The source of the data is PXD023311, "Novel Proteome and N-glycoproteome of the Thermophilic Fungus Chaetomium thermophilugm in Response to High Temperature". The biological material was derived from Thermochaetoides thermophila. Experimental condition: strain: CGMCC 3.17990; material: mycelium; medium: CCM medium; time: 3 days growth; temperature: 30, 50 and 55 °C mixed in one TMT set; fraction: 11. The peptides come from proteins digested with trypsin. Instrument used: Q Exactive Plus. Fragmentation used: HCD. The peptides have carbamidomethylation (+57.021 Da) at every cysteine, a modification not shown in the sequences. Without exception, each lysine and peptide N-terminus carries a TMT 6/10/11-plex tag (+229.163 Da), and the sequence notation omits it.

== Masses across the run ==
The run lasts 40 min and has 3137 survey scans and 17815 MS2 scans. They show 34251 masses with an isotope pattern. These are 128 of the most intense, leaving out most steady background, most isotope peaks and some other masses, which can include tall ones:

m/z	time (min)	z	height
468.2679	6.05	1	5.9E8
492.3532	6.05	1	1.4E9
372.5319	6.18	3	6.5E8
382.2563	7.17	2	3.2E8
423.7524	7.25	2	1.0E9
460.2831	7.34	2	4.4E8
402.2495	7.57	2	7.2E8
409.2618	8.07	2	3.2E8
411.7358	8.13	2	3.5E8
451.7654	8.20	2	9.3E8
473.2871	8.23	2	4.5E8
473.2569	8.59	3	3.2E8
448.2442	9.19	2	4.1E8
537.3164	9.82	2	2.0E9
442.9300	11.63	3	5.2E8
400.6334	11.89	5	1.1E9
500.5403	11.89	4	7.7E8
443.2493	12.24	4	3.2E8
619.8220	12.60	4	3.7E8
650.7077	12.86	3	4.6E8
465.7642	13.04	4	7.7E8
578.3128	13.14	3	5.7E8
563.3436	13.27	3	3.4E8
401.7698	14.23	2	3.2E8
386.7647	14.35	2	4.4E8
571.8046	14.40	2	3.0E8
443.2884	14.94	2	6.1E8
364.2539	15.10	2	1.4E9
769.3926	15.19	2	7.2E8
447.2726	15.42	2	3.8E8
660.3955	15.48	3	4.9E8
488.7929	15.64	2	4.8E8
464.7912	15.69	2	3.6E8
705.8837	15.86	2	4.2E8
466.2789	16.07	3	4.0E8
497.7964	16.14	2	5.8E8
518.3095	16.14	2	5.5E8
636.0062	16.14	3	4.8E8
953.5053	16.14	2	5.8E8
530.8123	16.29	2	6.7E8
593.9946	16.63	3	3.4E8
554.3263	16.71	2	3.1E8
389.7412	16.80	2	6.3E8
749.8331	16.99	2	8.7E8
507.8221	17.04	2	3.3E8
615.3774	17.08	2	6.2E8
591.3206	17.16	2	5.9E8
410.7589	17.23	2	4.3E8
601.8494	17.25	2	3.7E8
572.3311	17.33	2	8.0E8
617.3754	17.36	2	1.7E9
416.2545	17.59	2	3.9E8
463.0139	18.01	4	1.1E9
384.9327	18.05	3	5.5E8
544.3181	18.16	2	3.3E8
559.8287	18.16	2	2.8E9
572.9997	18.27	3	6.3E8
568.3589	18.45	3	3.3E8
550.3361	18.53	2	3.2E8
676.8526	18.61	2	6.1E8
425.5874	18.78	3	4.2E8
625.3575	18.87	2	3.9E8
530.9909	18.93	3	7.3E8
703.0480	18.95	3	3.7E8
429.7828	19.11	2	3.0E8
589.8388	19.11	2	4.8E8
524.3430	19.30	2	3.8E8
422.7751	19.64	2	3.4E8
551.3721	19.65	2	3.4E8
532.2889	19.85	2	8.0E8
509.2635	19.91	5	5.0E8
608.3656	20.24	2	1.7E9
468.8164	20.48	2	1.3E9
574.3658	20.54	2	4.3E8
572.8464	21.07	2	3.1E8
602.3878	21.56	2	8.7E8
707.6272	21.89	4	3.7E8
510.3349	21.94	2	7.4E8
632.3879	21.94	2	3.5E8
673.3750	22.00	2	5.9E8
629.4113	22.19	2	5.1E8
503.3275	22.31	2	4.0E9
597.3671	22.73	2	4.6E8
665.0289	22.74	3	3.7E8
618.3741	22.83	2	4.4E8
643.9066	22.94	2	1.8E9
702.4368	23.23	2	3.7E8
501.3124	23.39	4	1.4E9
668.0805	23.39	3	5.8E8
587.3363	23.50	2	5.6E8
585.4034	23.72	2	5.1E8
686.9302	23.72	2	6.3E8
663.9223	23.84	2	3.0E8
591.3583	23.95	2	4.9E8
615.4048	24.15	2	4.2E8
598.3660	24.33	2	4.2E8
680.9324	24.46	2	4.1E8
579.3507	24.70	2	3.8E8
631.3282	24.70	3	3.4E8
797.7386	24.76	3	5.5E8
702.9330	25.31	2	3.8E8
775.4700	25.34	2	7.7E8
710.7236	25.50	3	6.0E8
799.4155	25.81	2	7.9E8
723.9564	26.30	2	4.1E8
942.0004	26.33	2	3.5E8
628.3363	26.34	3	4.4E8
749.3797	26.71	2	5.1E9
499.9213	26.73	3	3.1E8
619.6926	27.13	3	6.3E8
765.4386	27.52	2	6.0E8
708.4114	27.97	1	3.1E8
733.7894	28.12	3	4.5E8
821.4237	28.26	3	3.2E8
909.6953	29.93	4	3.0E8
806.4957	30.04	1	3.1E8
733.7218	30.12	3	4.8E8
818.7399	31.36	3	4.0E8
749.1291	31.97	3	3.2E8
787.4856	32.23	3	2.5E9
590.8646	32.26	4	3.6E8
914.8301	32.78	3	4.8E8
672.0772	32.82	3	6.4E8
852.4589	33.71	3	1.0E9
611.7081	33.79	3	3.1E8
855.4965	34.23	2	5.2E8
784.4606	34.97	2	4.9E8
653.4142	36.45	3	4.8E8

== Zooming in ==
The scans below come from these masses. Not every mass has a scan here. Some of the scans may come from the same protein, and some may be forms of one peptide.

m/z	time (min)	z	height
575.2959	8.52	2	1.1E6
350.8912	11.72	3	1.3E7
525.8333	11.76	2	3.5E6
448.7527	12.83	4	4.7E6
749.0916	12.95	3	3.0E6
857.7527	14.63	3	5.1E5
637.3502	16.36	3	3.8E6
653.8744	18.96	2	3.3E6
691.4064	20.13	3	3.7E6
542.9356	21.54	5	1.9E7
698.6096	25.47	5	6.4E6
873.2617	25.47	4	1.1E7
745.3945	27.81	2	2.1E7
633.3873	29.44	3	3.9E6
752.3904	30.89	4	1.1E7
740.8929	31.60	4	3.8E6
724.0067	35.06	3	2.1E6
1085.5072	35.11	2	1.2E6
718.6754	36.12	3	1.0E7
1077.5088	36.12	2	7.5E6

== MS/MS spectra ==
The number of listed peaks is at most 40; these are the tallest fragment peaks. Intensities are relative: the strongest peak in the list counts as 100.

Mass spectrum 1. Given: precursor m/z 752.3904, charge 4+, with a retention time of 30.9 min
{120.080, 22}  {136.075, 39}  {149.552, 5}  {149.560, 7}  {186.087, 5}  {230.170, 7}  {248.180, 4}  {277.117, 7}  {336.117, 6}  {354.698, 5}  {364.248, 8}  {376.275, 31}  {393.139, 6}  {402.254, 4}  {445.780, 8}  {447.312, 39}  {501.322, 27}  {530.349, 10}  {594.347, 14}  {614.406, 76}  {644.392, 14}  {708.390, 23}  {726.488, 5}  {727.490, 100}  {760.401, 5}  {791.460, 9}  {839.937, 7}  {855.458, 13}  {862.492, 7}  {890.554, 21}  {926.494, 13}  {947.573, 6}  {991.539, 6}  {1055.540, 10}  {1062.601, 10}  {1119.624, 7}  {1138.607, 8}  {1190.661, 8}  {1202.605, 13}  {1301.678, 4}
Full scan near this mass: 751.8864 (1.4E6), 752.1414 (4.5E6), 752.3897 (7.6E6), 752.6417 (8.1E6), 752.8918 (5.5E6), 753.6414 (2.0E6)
Peaks accounted for: 376.275 = y(1); 447.312 = y(2); 594.347 = y(3); 708.390 = y(4); 354.698 = y(4) 2+; 855.458 = y(5); 926.494 = y(6); 1055.540 = y(7); 1202.605 = y(8); 1301.678 = y(9); 402.254 = b(2); 501.322 = b(3); 614.406 = b(4); 727.490 = b(5); 890.554 = b(6); 947.573 = b(7); 1062.601 = b(8); 1119.624 = b(9); 1190.661 = b(10); 530.349 = y(3)-CH4SO; 644.392 = y(4)-CH4SO; 791.460 = y(5)-CH4SO; 862.492 = y(6)-CH4SO; 991.539 = y(7)-CH4SO; 1138.607 = y(8)-CH4SO; 186.087 = internal QG; 277.117 = internal FE; 336.117 = internal YGD; 393.139 = internal YGDG; 120.080 = imm F; 136.075 = imm Y; 230.170 = cleaved tag
First choice: ATVILYGDGASNQGQVFEAFNM[+15.9949]AK via the M+1 peak 98%
Source protein: Pyruvate dehydrogenase E1 component subunit alpha, mitochondrial (CTHT_0069820, G0SHF3, Chaetomium thermophilum)

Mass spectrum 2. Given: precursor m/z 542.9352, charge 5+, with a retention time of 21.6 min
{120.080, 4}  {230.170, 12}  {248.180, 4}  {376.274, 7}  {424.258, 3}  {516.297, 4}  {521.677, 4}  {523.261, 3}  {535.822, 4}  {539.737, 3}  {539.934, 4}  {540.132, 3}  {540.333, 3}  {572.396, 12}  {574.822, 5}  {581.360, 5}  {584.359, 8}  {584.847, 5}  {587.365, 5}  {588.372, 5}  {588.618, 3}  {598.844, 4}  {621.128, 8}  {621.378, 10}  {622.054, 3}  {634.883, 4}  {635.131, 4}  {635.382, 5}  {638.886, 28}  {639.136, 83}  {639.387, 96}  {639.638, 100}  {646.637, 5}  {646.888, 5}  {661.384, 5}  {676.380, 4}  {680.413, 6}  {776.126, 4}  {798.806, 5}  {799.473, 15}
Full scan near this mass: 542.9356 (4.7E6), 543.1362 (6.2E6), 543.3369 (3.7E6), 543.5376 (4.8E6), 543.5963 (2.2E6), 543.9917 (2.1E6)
Peaks accounted for: no ion series assigned
First choice: unidentified

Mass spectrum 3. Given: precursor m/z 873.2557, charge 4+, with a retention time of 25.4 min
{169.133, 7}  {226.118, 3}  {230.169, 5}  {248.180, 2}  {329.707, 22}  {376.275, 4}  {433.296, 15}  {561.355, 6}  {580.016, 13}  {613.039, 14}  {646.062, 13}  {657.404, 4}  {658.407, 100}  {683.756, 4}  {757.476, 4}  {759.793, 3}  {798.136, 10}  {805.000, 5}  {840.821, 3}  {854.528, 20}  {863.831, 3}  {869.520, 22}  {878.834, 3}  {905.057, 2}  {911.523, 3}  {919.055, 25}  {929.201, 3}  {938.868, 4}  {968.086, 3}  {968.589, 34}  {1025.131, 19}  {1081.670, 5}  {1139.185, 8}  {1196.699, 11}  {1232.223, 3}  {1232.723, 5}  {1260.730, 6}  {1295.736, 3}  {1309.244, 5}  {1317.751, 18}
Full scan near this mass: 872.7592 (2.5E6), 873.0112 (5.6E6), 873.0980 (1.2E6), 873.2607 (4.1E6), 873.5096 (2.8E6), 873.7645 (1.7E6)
Peaks accounted for: 376.275 = y(1); 433.296 = y(2); 561.355 = y(3); 658.407 = y(4); 329.707 = y(4) 2+; 757.476 = y(5); 854.528 = y(6); 805.000 = b(12) 2+; 869.520 = b(13) 2+; 580.016 = b(13) 3+; 919.055 = b(14) 2+; 613.039 = b(14) 3+; 646.062 = b(15) 3+; 1025.131 = b(16) 2+; 683.756 = b(16) 3+; 1081.670 = b(17) 2+; 1139.185 = b(18) 2+; 759.793 = b(18) 3+; 1196.699 = b(19) 2+; 798.136 = b(19) 3+; 1232.223 = b(20) 2+; 1260.730 = b(21) 2+; 840.821 = b(21) 3+; 1317.751 = b(22) 2+; 878.834 = b(22) 3+; 1309.244 = b(22)-NH3 2+; 226.118 = internal PQ; 230.169 = cleaved tag; 1232.723 = b(20) 2+ isotope
First choice: RKPGTVGLGQGVEVVILDDAGNPVPQGK via the M+2 peak 45%; RKPGTVGLGQGVEVVILDDAGN[+0.9840]PVPQGK via the M+1 peak 40%
The 1 Da shift has two readings: isotope or deamidation.
Source protein: Coenzyme A synthetase-like protein (CTHT_0063670, G0SEG5, Chaetomium thermophilum)

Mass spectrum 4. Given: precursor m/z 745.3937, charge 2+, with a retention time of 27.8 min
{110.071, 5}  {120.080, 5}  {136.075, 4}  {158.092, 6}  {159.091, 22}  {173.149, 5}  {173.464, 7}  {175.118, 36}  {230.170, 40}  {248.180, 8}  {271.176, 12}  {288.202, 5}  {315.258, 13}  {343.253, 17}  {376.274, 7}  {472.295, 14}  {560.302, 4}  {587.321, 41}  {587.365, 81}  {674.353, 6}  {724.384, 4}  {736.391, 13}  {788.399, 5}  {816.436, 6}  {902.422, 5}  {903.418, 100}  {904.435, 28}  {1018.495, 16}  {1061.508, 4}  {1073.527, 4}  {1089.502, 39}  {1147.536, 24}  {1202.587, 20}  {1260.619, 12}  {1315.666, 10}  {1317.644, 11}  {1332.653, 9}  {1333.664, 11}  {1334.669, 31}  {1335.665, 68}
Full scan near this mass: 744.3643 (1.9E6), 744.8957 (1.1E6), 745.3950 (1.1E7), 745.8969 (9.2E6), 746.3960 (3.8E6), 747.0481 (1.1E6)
Peaks accounted for: 175.118 = y(1); 288.202 = y(2); 587.365 = y(4); 816.436 = y(7); 1018.495 = y(9); 1147.536 = y(10); 343.253 = b(1); 472.295 = b(2); 587.321 = b(3); 674.353 = b(4); 788.399 = b(6); 903.418 = b(7); 1089.502 = b(8); 1202.587 = b(9); 1315.666 = b(10); 158.092 = y(1)-NH3; 271.176 = y(2)-NH3; 315.258 = a(1); 1061.508 = a(8); 736.391 = prec-H2O 2+; 159.091 = imm W; 230.170 = cleaved tag
First choice: LEN[+0.9840]SGGDWILR 98%
Source protein: LysM domain-containing protein (CTHT_0025200, G0S5W8, Chaetomium thermophilum)

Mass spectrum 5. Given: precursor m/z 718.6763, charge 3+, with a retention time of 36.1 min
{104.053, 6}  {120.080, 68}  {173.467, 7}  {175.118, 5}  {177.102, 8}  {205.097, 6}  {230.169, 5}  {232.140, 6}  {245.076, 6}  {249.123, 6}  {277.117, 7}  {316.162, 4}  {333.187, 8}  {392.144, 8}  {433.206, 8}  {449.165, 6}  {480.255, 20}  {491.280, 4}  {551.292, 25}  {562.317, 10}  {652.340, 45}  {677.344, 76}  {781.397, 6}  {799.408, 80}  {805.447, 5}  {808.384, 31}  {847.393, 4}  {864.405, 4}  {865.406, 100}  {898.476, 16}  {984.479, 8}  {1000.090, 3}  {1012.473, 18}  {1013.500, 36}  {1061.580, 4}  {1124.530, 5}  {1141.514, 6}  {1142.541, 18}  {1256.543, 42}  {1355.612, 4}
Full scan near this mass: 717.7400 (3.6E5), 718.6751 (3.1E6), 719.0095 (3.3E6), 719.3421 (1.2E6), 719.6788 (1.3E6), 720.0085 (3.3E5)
Peaks accounted for: 175.118 = y(1); 232.140 = y(2); 333.187 = y(3); 480.255 = y(4); 551.292 = y(5); 652.340 = y(6); 799.408 = y(7); 898.476 = y(8); 1013.500 = y(9); 1142.541 = y(10); 491.280 = b(3); 562.317 = b(4); 677.344 = b(5); 808.384 = b(6); 865.406 = b(7); 1012.473 = b(8); 1141.514 = b(9); 1256.543 = b(10); 1355.612 = b(11); 316.162 = y(3)-NH3; 781.397 = y(7)-H2O; 1124.530 = y(10)-H2O; 847.393 = b(7)-H2O; 984.479 = a(8); 177.102 = internal FG-CO; 205.097 = internal FG; 245.076 = internal ED; 249.123 = internal FT; 277.117 = internal FE; 392.144 = internal FED; 449.165 = internal GFED; 104.053 = imm M; 120.080 = imm F; 230.169 = cleaved tag
First choice: GFGADMGFEDVFTAFTGR 99%
Source protein: DnaJ homolog 1, mitochondrial (CTHT_0030270, G0S3Q7, Chaetomium thermophilum)

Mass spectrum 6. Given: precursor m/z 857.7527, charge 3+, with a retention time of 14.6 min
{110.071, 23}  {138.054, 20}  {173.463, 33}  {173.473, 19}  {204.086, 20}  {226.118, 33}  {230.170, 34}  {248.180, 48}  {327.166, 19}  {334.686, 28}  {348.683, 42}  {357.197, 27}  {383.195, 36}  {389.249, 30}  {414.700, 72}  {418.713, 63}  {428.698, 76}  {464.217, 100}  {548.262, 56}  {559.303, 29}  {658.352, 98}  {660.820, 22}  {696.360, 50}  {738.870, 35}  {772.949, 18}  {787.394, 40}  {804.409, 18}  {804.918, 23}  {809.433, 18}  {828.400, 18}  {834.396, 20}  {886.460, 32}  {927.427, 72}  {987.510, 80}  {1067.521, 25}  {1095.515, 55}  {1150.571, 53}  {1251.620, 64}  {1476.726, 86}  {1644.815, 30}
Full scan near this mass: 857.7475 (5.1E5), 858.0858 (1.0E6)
Peaks accounted for: 389.249 = y(3); 658.352 = y(6); 787.394 = y(7); 886.460 = y(8); 987.510 = y(9); 1150.571 = y(10); 1251.620 = y(11); 1476.726 = y(13); 738.870 = y(13) 2+; 1644.815 = y(15); 559.303 = b(5); 696.360 = b(6); 348.683 = b(6) 2+; 428.698 = b(7) 2+; 927.427 = b(8); 464.217 = b(8) 2+; 1095.515 = b(10); 548.262 = b(10) 2+; 660.820 = b(12) 2+; 834.396 = b(15)-H2O 2+; 1067.521 = a(10); 226.118 = internal PQ; 327.166 = internal PQT; 110.071 = imm H; 230.170 = cleaved tag
First choice: SAGGGHCAPAPQTYTVQ[+0.9840]PGDTLR 99%
Source protein: LysM domain-containing protein (CTHT_0025200, G0S5W8, Chaetomium thermophilum)

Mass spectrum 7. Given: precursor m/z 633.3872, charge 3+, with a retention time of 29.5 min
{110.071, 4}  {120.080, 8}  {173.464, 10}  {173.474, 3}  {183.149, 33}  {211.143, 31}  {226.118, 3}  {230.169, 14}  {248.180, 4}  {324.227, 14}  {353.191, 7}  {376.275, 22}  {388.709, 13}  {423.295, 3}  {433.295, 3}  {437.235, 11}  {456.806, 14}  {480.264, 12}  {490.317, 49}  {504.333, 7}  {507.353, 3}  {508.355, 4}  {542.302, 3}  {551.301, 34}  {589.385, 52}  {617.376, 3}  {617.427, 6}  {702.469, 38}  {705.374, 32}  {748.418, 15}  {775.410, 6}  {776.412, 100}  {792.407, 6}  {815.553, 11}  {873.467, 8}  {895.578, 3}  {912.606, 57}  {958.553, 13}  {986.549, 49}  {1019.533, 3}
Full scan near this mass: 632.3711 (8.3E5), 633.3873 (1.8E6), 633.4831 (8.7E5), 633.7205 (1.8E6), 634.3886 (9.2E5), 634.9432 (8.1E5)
Peaks accounted for: 376.275 = y(1); 490.317 = y(2); 589.385 = y(3); 702.469 = y(4); 815.553 = y(5); 912.606 = y(6); 456.806 = y(6) 2+; 480.264 = b(2); 551.301 = b(3); 705.374 = b(5); 776.412 = b(6); 873.467 = b(7); 986.549 = b(8); 895.578 = y(6)-NH3; 748.418 = a(6); 958.553 = a(8); 183.149 = internal PI-CO; 211.143 = internal PI; 226.118 = internal APG; 324.227 = internal IPL; 423.295 = internal PLLV; 230.169 = cleaved tag
First choice: SYAPGAPIPLLVNK 99%
Source protein: Transmembrane 9 superfamily member (CTHT_0030340, G0S3R4, Chaetomium thermophilum)

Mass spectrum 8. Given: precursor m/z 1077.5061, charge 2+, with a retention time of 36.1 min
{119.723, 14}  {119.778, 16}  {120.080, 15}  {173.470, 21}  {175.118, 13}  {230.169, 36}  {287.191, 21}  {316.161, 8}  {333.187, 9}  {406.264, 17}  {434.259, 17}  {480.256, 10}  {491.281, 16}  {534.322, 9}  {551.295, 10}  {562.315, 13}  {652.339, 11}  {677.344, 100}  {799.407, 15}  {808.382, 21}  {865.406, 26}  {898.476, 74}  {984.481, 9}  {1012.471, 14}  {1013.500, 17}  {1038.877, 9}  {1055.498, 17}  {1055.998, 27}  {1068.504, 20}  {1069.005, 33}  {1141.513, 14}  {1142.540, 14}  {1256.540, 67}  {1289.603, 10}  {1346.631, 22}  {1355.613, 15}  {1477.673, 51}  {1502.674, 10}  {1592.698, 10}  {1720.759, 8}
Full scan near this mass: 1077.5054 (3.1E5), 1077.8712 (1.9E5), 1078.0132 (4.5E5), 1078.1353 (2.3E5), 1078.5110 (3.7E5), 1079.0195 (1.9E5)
The same neutral mass as scan 5, at another charge and at about the same time. Recurring here: that scan's y(3), y(4), y(5), y(6), y(7), y(8), y(9) and y(10).
Peaks accounted for: 175.118 = y(1); 333.187 = y(3); 480.256 = y(4); 551.295 = y(5); 652.339 = y(6); 799.407 = y(7); 898.476 = y(8); 1013.500 = y(9); 1142.540 = y(10); 1289.603 = y(11); 1346.631 = y(12); 1477.673 = y(13); 1592.698 = y(14); 1720.759 = y(16); 287.191 = b(1); 434.259 = b(2); 491.281 = b(3); 562.315 = b(4); 677.344 = b(5); 808.382 = b(6); 865.406 = b(7); 1012.471 = b(8); 1141.513 = b(9); 1256.540 = b(10); 1355.613 = b(11); 1502.674 = b(12); 316.161 = y(3)-NH3; 406.264 = a(2); 534.322 = a(4); 984.481 = a(8); 1068.504 = prec-H2O 2+; 1069.005 = prec-NH3 2+; 120.080 = imm F; 230.169 = cleaved tag
First choice: GFGADMGFEDVFTAFTGR 99%
Source protein: DnaJ homolog 1, mitochondrial (CTHT_0030270, G0S3Q7, Chaetomium thermophilum)

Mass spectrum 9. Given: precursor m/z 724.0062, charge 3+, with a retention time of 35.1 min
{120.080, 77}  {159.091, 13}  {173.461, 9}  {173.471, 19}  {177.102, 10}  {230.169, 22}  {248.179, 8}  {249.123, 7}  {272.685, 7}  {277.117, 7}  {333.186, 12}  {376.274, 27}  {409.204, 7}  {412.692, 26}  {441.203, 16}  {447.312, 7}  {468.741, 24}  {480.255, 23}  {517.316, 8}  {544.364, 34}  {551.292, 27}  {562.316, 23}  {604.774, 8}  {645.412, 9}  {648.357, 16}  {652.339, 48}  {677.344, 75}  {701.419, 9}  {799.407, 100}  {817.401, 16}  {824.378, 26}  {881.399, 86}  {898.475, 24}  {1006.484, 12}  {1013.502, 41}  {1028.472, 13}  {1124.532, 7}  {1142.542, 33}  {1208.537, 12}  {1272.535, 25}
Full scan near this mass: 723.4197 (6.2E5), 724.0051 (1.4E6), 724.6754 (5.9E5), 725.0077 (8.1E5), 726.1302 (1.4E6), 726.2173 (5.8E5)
Relative to scan 5, this peptide measures about 15.99 Da heavier. The peaks in common include scan 5's y(3), y(4), y(5), y(6), y(7), y(8), y(9) and y(10). Moved by the same mass: that scan's b(6) to 824.378, b(7) to 881.399, b(8) to 1028.472, b(10) to 1272.535.
Peaks accounted for: 333.186 = y(3); 480.255 = y(4); 551.292 = y(5); 652.339 = y(6); 799.407 = y(7); 898.475 = y(8); 1013.502 = y(9); 1142.542 = y(10); 562.316 = b(4); 677.344 = b(5); 824.378 = b(6); 881.399 = b(7); 1028.472 = b(8); 1272.535 = b(10); 1124.532 = y(10)-H2O; 817.401 = b(7)-CH4SO; 1208.537 = b(10)-CH4SO; 249.123 = internal FT; 277.117 = internal FE; 120.080 = imm F; 230.169 = cleaved tag
First choice: GFGADM[+15.9949]GFEDVFTAFTGR 99%
Source protein: DnaJ homolog 1, mitochondrial (CTHT_0030270, G0S3Q7, Chaetomium thermophilum)

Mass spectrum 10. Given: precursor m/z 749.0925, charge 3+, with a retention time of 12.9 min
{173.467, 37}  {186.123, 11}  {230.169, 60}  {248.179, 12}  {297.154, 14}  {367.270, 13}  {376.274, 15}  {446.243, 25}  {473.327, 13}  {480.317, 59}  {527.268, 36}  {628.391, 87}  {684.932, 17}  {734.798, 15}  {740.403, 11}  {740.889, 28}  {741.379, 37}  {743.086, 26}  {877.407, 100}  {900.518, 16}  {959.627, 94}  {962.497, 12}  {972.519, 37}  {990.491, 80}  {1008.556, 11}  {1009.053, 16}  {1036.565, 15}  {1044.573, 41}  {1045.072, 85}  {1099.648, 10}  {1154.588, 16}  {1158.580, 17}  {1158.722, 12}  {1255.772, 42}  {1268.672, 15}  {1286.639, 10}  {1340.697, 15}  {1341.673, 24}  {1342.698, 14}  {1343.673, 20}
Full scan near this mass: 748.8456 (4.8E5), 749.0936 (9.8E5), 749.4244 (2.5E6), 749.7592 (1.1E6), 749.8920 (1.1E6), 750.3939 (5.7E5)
Peaks accounted for: 376.274 = y(1); 367.270 = y(2) 2+; 959.627 = y(4); 480.317 = y(4) 2+; 1158.722 = y(6); 1255.772 = y(7); 628.391 = y(7) 2+; 684.932 = y(8) 2+; 900.518 = y(13) 2+; 446.243 = b(2); 877.407 = b(7); 990.491 = b(8); 1158.580 = b(10); 1286.639 = b(11); 962.497 = a(8); 743.086 = prec-H2O 3+; 297.154 = internal PAQ; 230.169 = cleaved tag
First choice: TDTGSGEIPAQPEKK 99%
Source protein: Phospholipid-transporting ATPase (CTHT_0024690, G0S5L6, Chaetomium thermophilum)

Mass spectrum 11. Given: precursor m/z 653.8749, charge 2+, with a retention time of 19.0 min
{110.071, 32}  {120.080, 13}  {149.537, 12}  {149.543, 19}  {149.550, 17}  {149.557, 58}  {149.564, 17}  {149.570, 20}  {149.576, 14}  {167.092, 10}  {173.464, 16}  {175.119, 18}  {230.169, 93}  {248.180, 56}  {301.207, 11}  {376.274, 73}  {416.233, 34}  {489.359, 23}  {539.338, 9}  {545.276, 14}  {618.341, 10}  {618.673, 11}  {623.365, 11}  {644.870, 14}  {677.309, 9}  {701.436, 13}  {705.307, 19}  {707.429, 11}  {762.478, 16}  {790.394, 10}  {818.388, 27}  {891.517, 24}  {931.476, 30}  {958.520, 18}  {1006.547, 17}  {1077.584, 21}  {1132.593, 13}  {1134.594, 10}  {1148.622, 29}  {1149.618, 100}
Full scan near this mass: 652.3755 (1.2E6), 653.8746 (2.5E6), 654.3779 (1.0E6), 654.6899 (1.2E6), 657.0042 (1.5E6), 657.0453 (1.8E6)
Peaks accounted for: 376.274 = y(1); 489.359 = y(2); 762.478 = y(4); 891.517 = y(5); 416.233 = b(2); 545.276 = b(3); 818.388 = b(5); 931.476 = b(6); 790.394 = a(5); 644.870 = prec-H2O 2+; 230.169 = cleaved tag
First choice: EGEICIK 25%
Source protein: Coenzyme A synthetase-like protein (CTHT_0063670, G0SEG5, Chaetomium thermophilum), if the peptide is right

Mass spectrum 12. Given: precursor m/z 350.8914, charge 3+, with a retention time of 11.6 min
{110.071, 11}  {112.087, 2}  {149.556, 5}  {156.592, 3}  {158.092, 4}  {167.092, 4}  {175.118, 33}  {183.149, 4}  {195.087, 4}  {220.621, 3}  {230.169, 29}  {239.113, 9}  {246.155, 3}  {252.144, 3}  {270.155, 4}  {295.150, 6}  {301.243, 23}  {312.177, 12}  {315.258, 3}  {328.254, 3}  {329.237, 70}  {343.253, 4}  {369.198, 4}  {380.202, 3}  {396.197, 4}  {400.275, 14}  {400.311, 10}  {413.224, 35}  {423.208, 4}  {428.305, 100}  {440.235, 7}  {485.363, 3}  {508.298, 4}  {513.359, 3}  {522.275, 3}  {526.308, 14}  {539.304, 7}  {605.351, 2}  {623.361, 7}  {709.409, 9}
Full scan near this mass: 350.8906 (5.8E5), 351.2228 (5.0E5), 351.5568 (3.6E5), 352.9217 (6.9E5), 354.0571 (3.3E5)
Peaks accounted for: 175.118 = y(1); 312.177 = y(2); 156.592 = y(2) 2+; 413.224 = y(3); 526.308 = y(4); 623.361 = y(5); 329.237 = b(1); 428.305 = b(2); 158.092 = y(1)-NH3; 295.150 = y(2)-NH3; 396.197 = y(3)-NH3; 508.298 = y(4)-H2O; 605.351 = y(5)-H2O; 301.243 = a(1); 400.311 = a(2); 239.113 = internal TH; 110.071 = imm H; 112.087 = imm R-NH3; 230.169 = cleaved tag
First choice: VVPLTHR 99%
Source protein: Coenzyme A synthetase-like protein (CTHT_0063670, G0SEG5, Chaetomium thermophilum)

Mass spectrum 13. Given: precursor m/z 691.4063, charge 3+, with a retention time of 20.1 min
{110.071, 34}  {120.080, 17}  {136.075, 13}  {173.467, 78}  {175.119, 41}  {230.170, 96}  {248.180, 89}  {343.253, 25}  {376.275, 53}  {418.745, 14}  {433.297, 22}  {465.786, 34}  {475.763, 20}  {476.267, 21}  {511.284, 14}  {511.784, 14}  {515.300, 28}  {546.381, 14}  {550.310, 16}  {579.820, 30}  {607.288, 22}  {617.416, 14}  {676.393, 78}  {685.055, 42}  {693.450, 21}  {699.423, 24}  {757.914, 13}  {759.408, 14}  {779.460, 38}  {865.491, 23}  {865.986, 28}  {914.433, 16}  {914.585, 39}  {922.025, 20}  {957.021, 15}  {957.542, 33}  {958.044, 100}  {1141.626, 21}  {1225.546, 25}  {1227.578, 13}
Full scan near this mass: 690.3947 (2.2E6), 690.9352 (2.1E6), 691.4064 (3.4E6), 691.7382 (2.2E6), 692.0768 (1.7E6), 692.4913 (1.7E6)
Peaks accounted for: 376.275 = y(1); 617.416 = y(4); 914.585 = y(7); 779.460 = y(13) 2+; 865.491 = y(15) 2+; 343.253 = b(1); 515.300 = b(3); 579.820 = b(9) 2+; 230.170 = cleaved tag; 865.986 = y(15) 2+ isotope
First choice: IGDESTAVRPSLGAIK 90%
Source protein: HECT-type E3 ubiquitin transferase (CTHT_0043540, G0S8V3, Chaetomium thermophilum)

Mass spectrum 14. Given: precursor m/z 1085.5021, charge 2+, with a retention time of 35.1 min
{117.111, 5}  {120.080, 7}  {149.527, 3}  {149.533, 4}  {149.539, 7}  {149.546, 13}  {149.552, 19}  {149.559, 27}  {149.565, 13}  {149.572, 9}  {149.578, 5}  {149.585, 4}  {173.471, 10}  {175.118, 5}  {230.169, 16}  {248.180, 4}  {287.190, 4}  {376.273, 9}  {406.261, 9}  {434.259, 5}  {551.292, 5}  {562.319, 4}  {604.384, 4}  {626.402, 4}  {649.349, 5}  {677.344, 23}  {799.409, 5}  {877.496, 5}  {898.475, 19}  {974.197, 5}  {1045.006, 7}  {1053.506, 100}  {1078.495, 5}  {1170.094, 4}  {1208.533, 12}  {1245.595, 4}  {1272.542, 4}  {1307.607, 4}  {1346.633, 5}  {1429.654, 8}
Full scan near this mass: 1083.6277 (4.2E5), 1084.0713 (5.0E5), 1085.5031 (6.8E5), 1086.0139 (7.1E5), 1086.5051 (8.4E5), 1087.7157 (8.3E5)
The same neutral mass as scan 9, in a different charge state and at about the same time. Shared peaks include scan 9's b(4), b(5), b(10), y(5), y(7) and y(8).
Peaks accounted for: 175.118 = y(1); 551.292 = y(5); 799.409 = y(7); 898.475 = y(8); 1346.633 = y(12); 287.190 = b(1); 434.259 = b(2); 562.319 = b(4); 677.344 = b(5); 1272.542 = b(10); 1208.533 = b(10)-CH4SO; 1307.607 = b(11)-CH4SO; 406.261 = a(2); 649.349 = a(5); 1053.506 = prec-CH4SO 2+; 120.080 = imm F; 230.169 = cleaved tag
First choice: GFGADM[+15.9949]GFEDVFTAFTGR 99%
Source protein: DnaJ homolog 1, mitochondrial (CTHT_0030270, G0S3Q7, Chaetomium thermophilum)

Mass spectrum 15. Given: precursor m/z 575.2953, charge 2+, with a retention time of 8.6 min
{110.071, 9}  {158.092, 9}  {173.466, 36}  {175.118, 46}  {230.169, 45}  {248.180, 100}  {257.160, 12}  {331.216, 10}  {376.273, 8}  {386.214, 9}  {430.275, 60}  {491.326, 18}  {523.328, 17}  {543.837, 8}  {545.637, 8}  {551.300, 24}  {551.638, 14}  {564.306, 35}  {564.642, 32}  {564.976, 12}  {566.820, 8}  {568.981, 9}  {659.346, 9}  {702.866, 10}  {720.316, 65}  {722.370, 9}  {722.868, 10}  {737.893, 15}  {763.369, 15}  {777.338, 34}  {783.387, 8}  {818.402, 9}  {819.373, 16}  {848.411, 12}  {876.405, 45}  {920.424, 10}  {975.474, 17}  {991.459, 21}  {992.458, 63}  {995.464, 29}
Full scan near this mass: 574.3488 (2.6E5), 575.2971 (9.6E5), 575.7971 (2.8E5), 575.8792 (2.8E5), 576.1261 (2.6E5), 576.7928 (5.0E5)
Peaks accounted for: 175.118 = y(1); 430.275 = y(4); 659.346 = y(7); 819.373 = y(8); 331.216 = b(1); 720.316 = b(5); 777.338 = b(6); 876.405 = b(7); 975.474 = b(8); 158.092 = y(1)-NH3; 257.160 = y(2)-NH3; 848.411 = a(7); 230.169 = cleaved tag
First choice: TCGGDGVVR 99%
Source protein: DnaJ homolog 1, mitochondrial (CTHT_0030270, G0S3Q7, Chaetomium thermophilum)

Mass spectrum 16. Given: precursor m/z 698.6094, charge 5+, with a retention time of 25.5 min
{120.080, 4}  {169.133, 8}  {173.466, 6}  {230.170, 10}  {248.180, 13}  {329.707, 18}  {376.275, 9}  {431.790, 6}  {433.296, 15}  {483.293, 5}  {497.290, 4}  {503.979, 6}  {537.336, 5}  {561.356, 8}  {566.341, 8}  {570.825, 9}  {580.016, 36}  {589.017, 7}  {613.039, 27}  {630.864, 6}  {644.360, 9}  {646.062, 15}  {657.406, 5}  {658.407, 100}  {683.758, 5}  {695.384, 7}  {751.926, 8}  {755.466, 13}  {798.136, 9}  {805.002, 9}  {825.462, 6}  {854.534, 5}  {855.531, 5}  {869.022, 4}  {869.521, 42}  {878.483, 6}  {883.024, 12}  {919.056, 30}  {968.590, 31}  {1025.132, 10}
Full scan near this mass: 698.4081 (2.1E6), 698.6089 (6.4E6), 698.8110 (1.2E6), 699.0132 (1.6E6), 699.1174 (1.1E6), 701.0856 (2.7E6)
Peaks accounted for: 376.275 = y(1); 433.296 = y(2); 561.356 = y(3); 658.407 = y(4); 329.707 = y(4) 2+; 854.534 = y(6); 755.466 = b(11) 2+; 503.979 = b(11) 3+; 805.002 = b(12) 2+; 869.521 = b(13) 2+; 580.016 = b(13) 3+; 919.056 = b(14) 2+; 613.039 = b(14) 3+; 646.062 = b(15) 3+; 1025.132 = b(16) 2+; 683.758 = b(16) 3+; 798.136 = b(19) 3+; 230.170 = cleaved tag; 855.531 = y(6) isotope
First choice: RKPGTVGLGQGVEVVILDDAGNPVPQGK via the M+1 peak 90%
Source protein: Coenzyme A synthetase-like protein (CTHT_0063670, G0SEG5, Chaetomium thermophilum)

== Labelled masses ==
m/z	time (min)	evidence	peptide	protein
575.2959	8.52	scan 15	TCGGDGVVR	DnaJ homolog 1, mitochondrial (G0S3Q7)
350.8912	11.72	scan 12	VVPLTHR	Coenzyme A synthetase-like protein (G0SEG5)
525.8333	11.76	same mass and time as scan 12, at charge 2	VVPLTHR	Coenzyme A synthetase-like protein (G0SEG5)
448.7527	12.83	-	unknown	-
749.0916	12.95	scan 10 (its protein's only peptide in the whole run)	TDTGSGEIPAQPEKK	Phospholipid-transporting ATPase (G0S5L6) (rests on one peptide)
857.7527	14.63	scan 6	SAGGGHCAPAPQTYTVQ[+0.9840]PGDTLR	LysM domain-containing protein (G0S5W8)
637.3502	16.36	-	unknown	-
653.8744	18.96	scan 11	EGEICIK (only a guess)	Coenzyme A synthetase-like protein (G0SEG5), if the peptide is right
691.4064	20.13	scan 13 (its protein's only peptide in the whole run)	IGDESTAVRPSLGAIK	HECT-type E3 ubiquitin transferase (G0S8V3) (rests on one peptide)
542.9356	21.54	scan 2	unknown	-
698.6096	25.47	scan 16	RKPGTVGLGQGVEVVILDDAGNPVPQGK via the M+1 peak	Coenzyme A synthetase-like protein (G0SEG5)
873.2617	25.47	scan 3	RKPGTVGLGQGVEVVILDDAGNPVPQGK via the M+2 peak (uncertain)	Coenzyme A synthetase-like protein (G0SEG5)
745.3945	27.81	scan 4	LEN[+0.9840]SGGDWILR	LysM domain-containing protein (G0S5W8)
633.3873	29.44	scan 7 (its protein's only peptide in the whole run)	SYAPGAPIPLLVNK	Transmembrane 9 superfamily member (G0S3R4) (rests on one peptide)
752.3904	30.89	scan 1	ATVILYGDGASNQGQVFEAFNM[+15.9949]AK via the M+1 peak	CTHT_0069820
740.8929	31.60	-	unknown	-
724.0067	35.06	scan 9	GFGADM[+15.9949]GFEDVFTAFTGR	DnaJ homolog 1, mitochondrial (G0S3Q7)
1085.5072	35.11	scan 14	GFGADM[+15.9949]GFEDVFTAFTGR	DnaJ homolog 1, mitochondrial (G0S3Q7)
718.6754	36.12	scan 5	GFGADMGFEDVFTAFTGR	DnaJ homolog 1, mitochondrial (G0S3Q7)
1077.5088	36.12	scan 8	GFGADMGFEDVFTAFTGR	DnaJ homolog 1, mitochondrial (G0S3Q7)

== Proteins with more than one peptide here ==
- Scans 3, 12 and 16: 2 peptides of Coenzyme A synthetase-like protein (CTHT_0063670, G0SEG5, Chaetomium thermophilum). These scans cover residues 179-185 and 326-353 of its 514 residues. Scan 11 may belong here too.
- Scans 4 and 6: 2 peptides of LysM domain-containing protein (CTHT_0025200, G0S5W8, Chaetomium thermophilum). These scans cover residues 163-173 and 208-230 of its 327 residues.
- Scans 5, 8, 9, 14 and 15: 2 peptides of DnaJ homolog 1, mitochondrial (CTHT_0030270, G0S3Q7, Chaetomium thermophilum). These scans cover residues 145-162 and 261-269 of its 490 residues.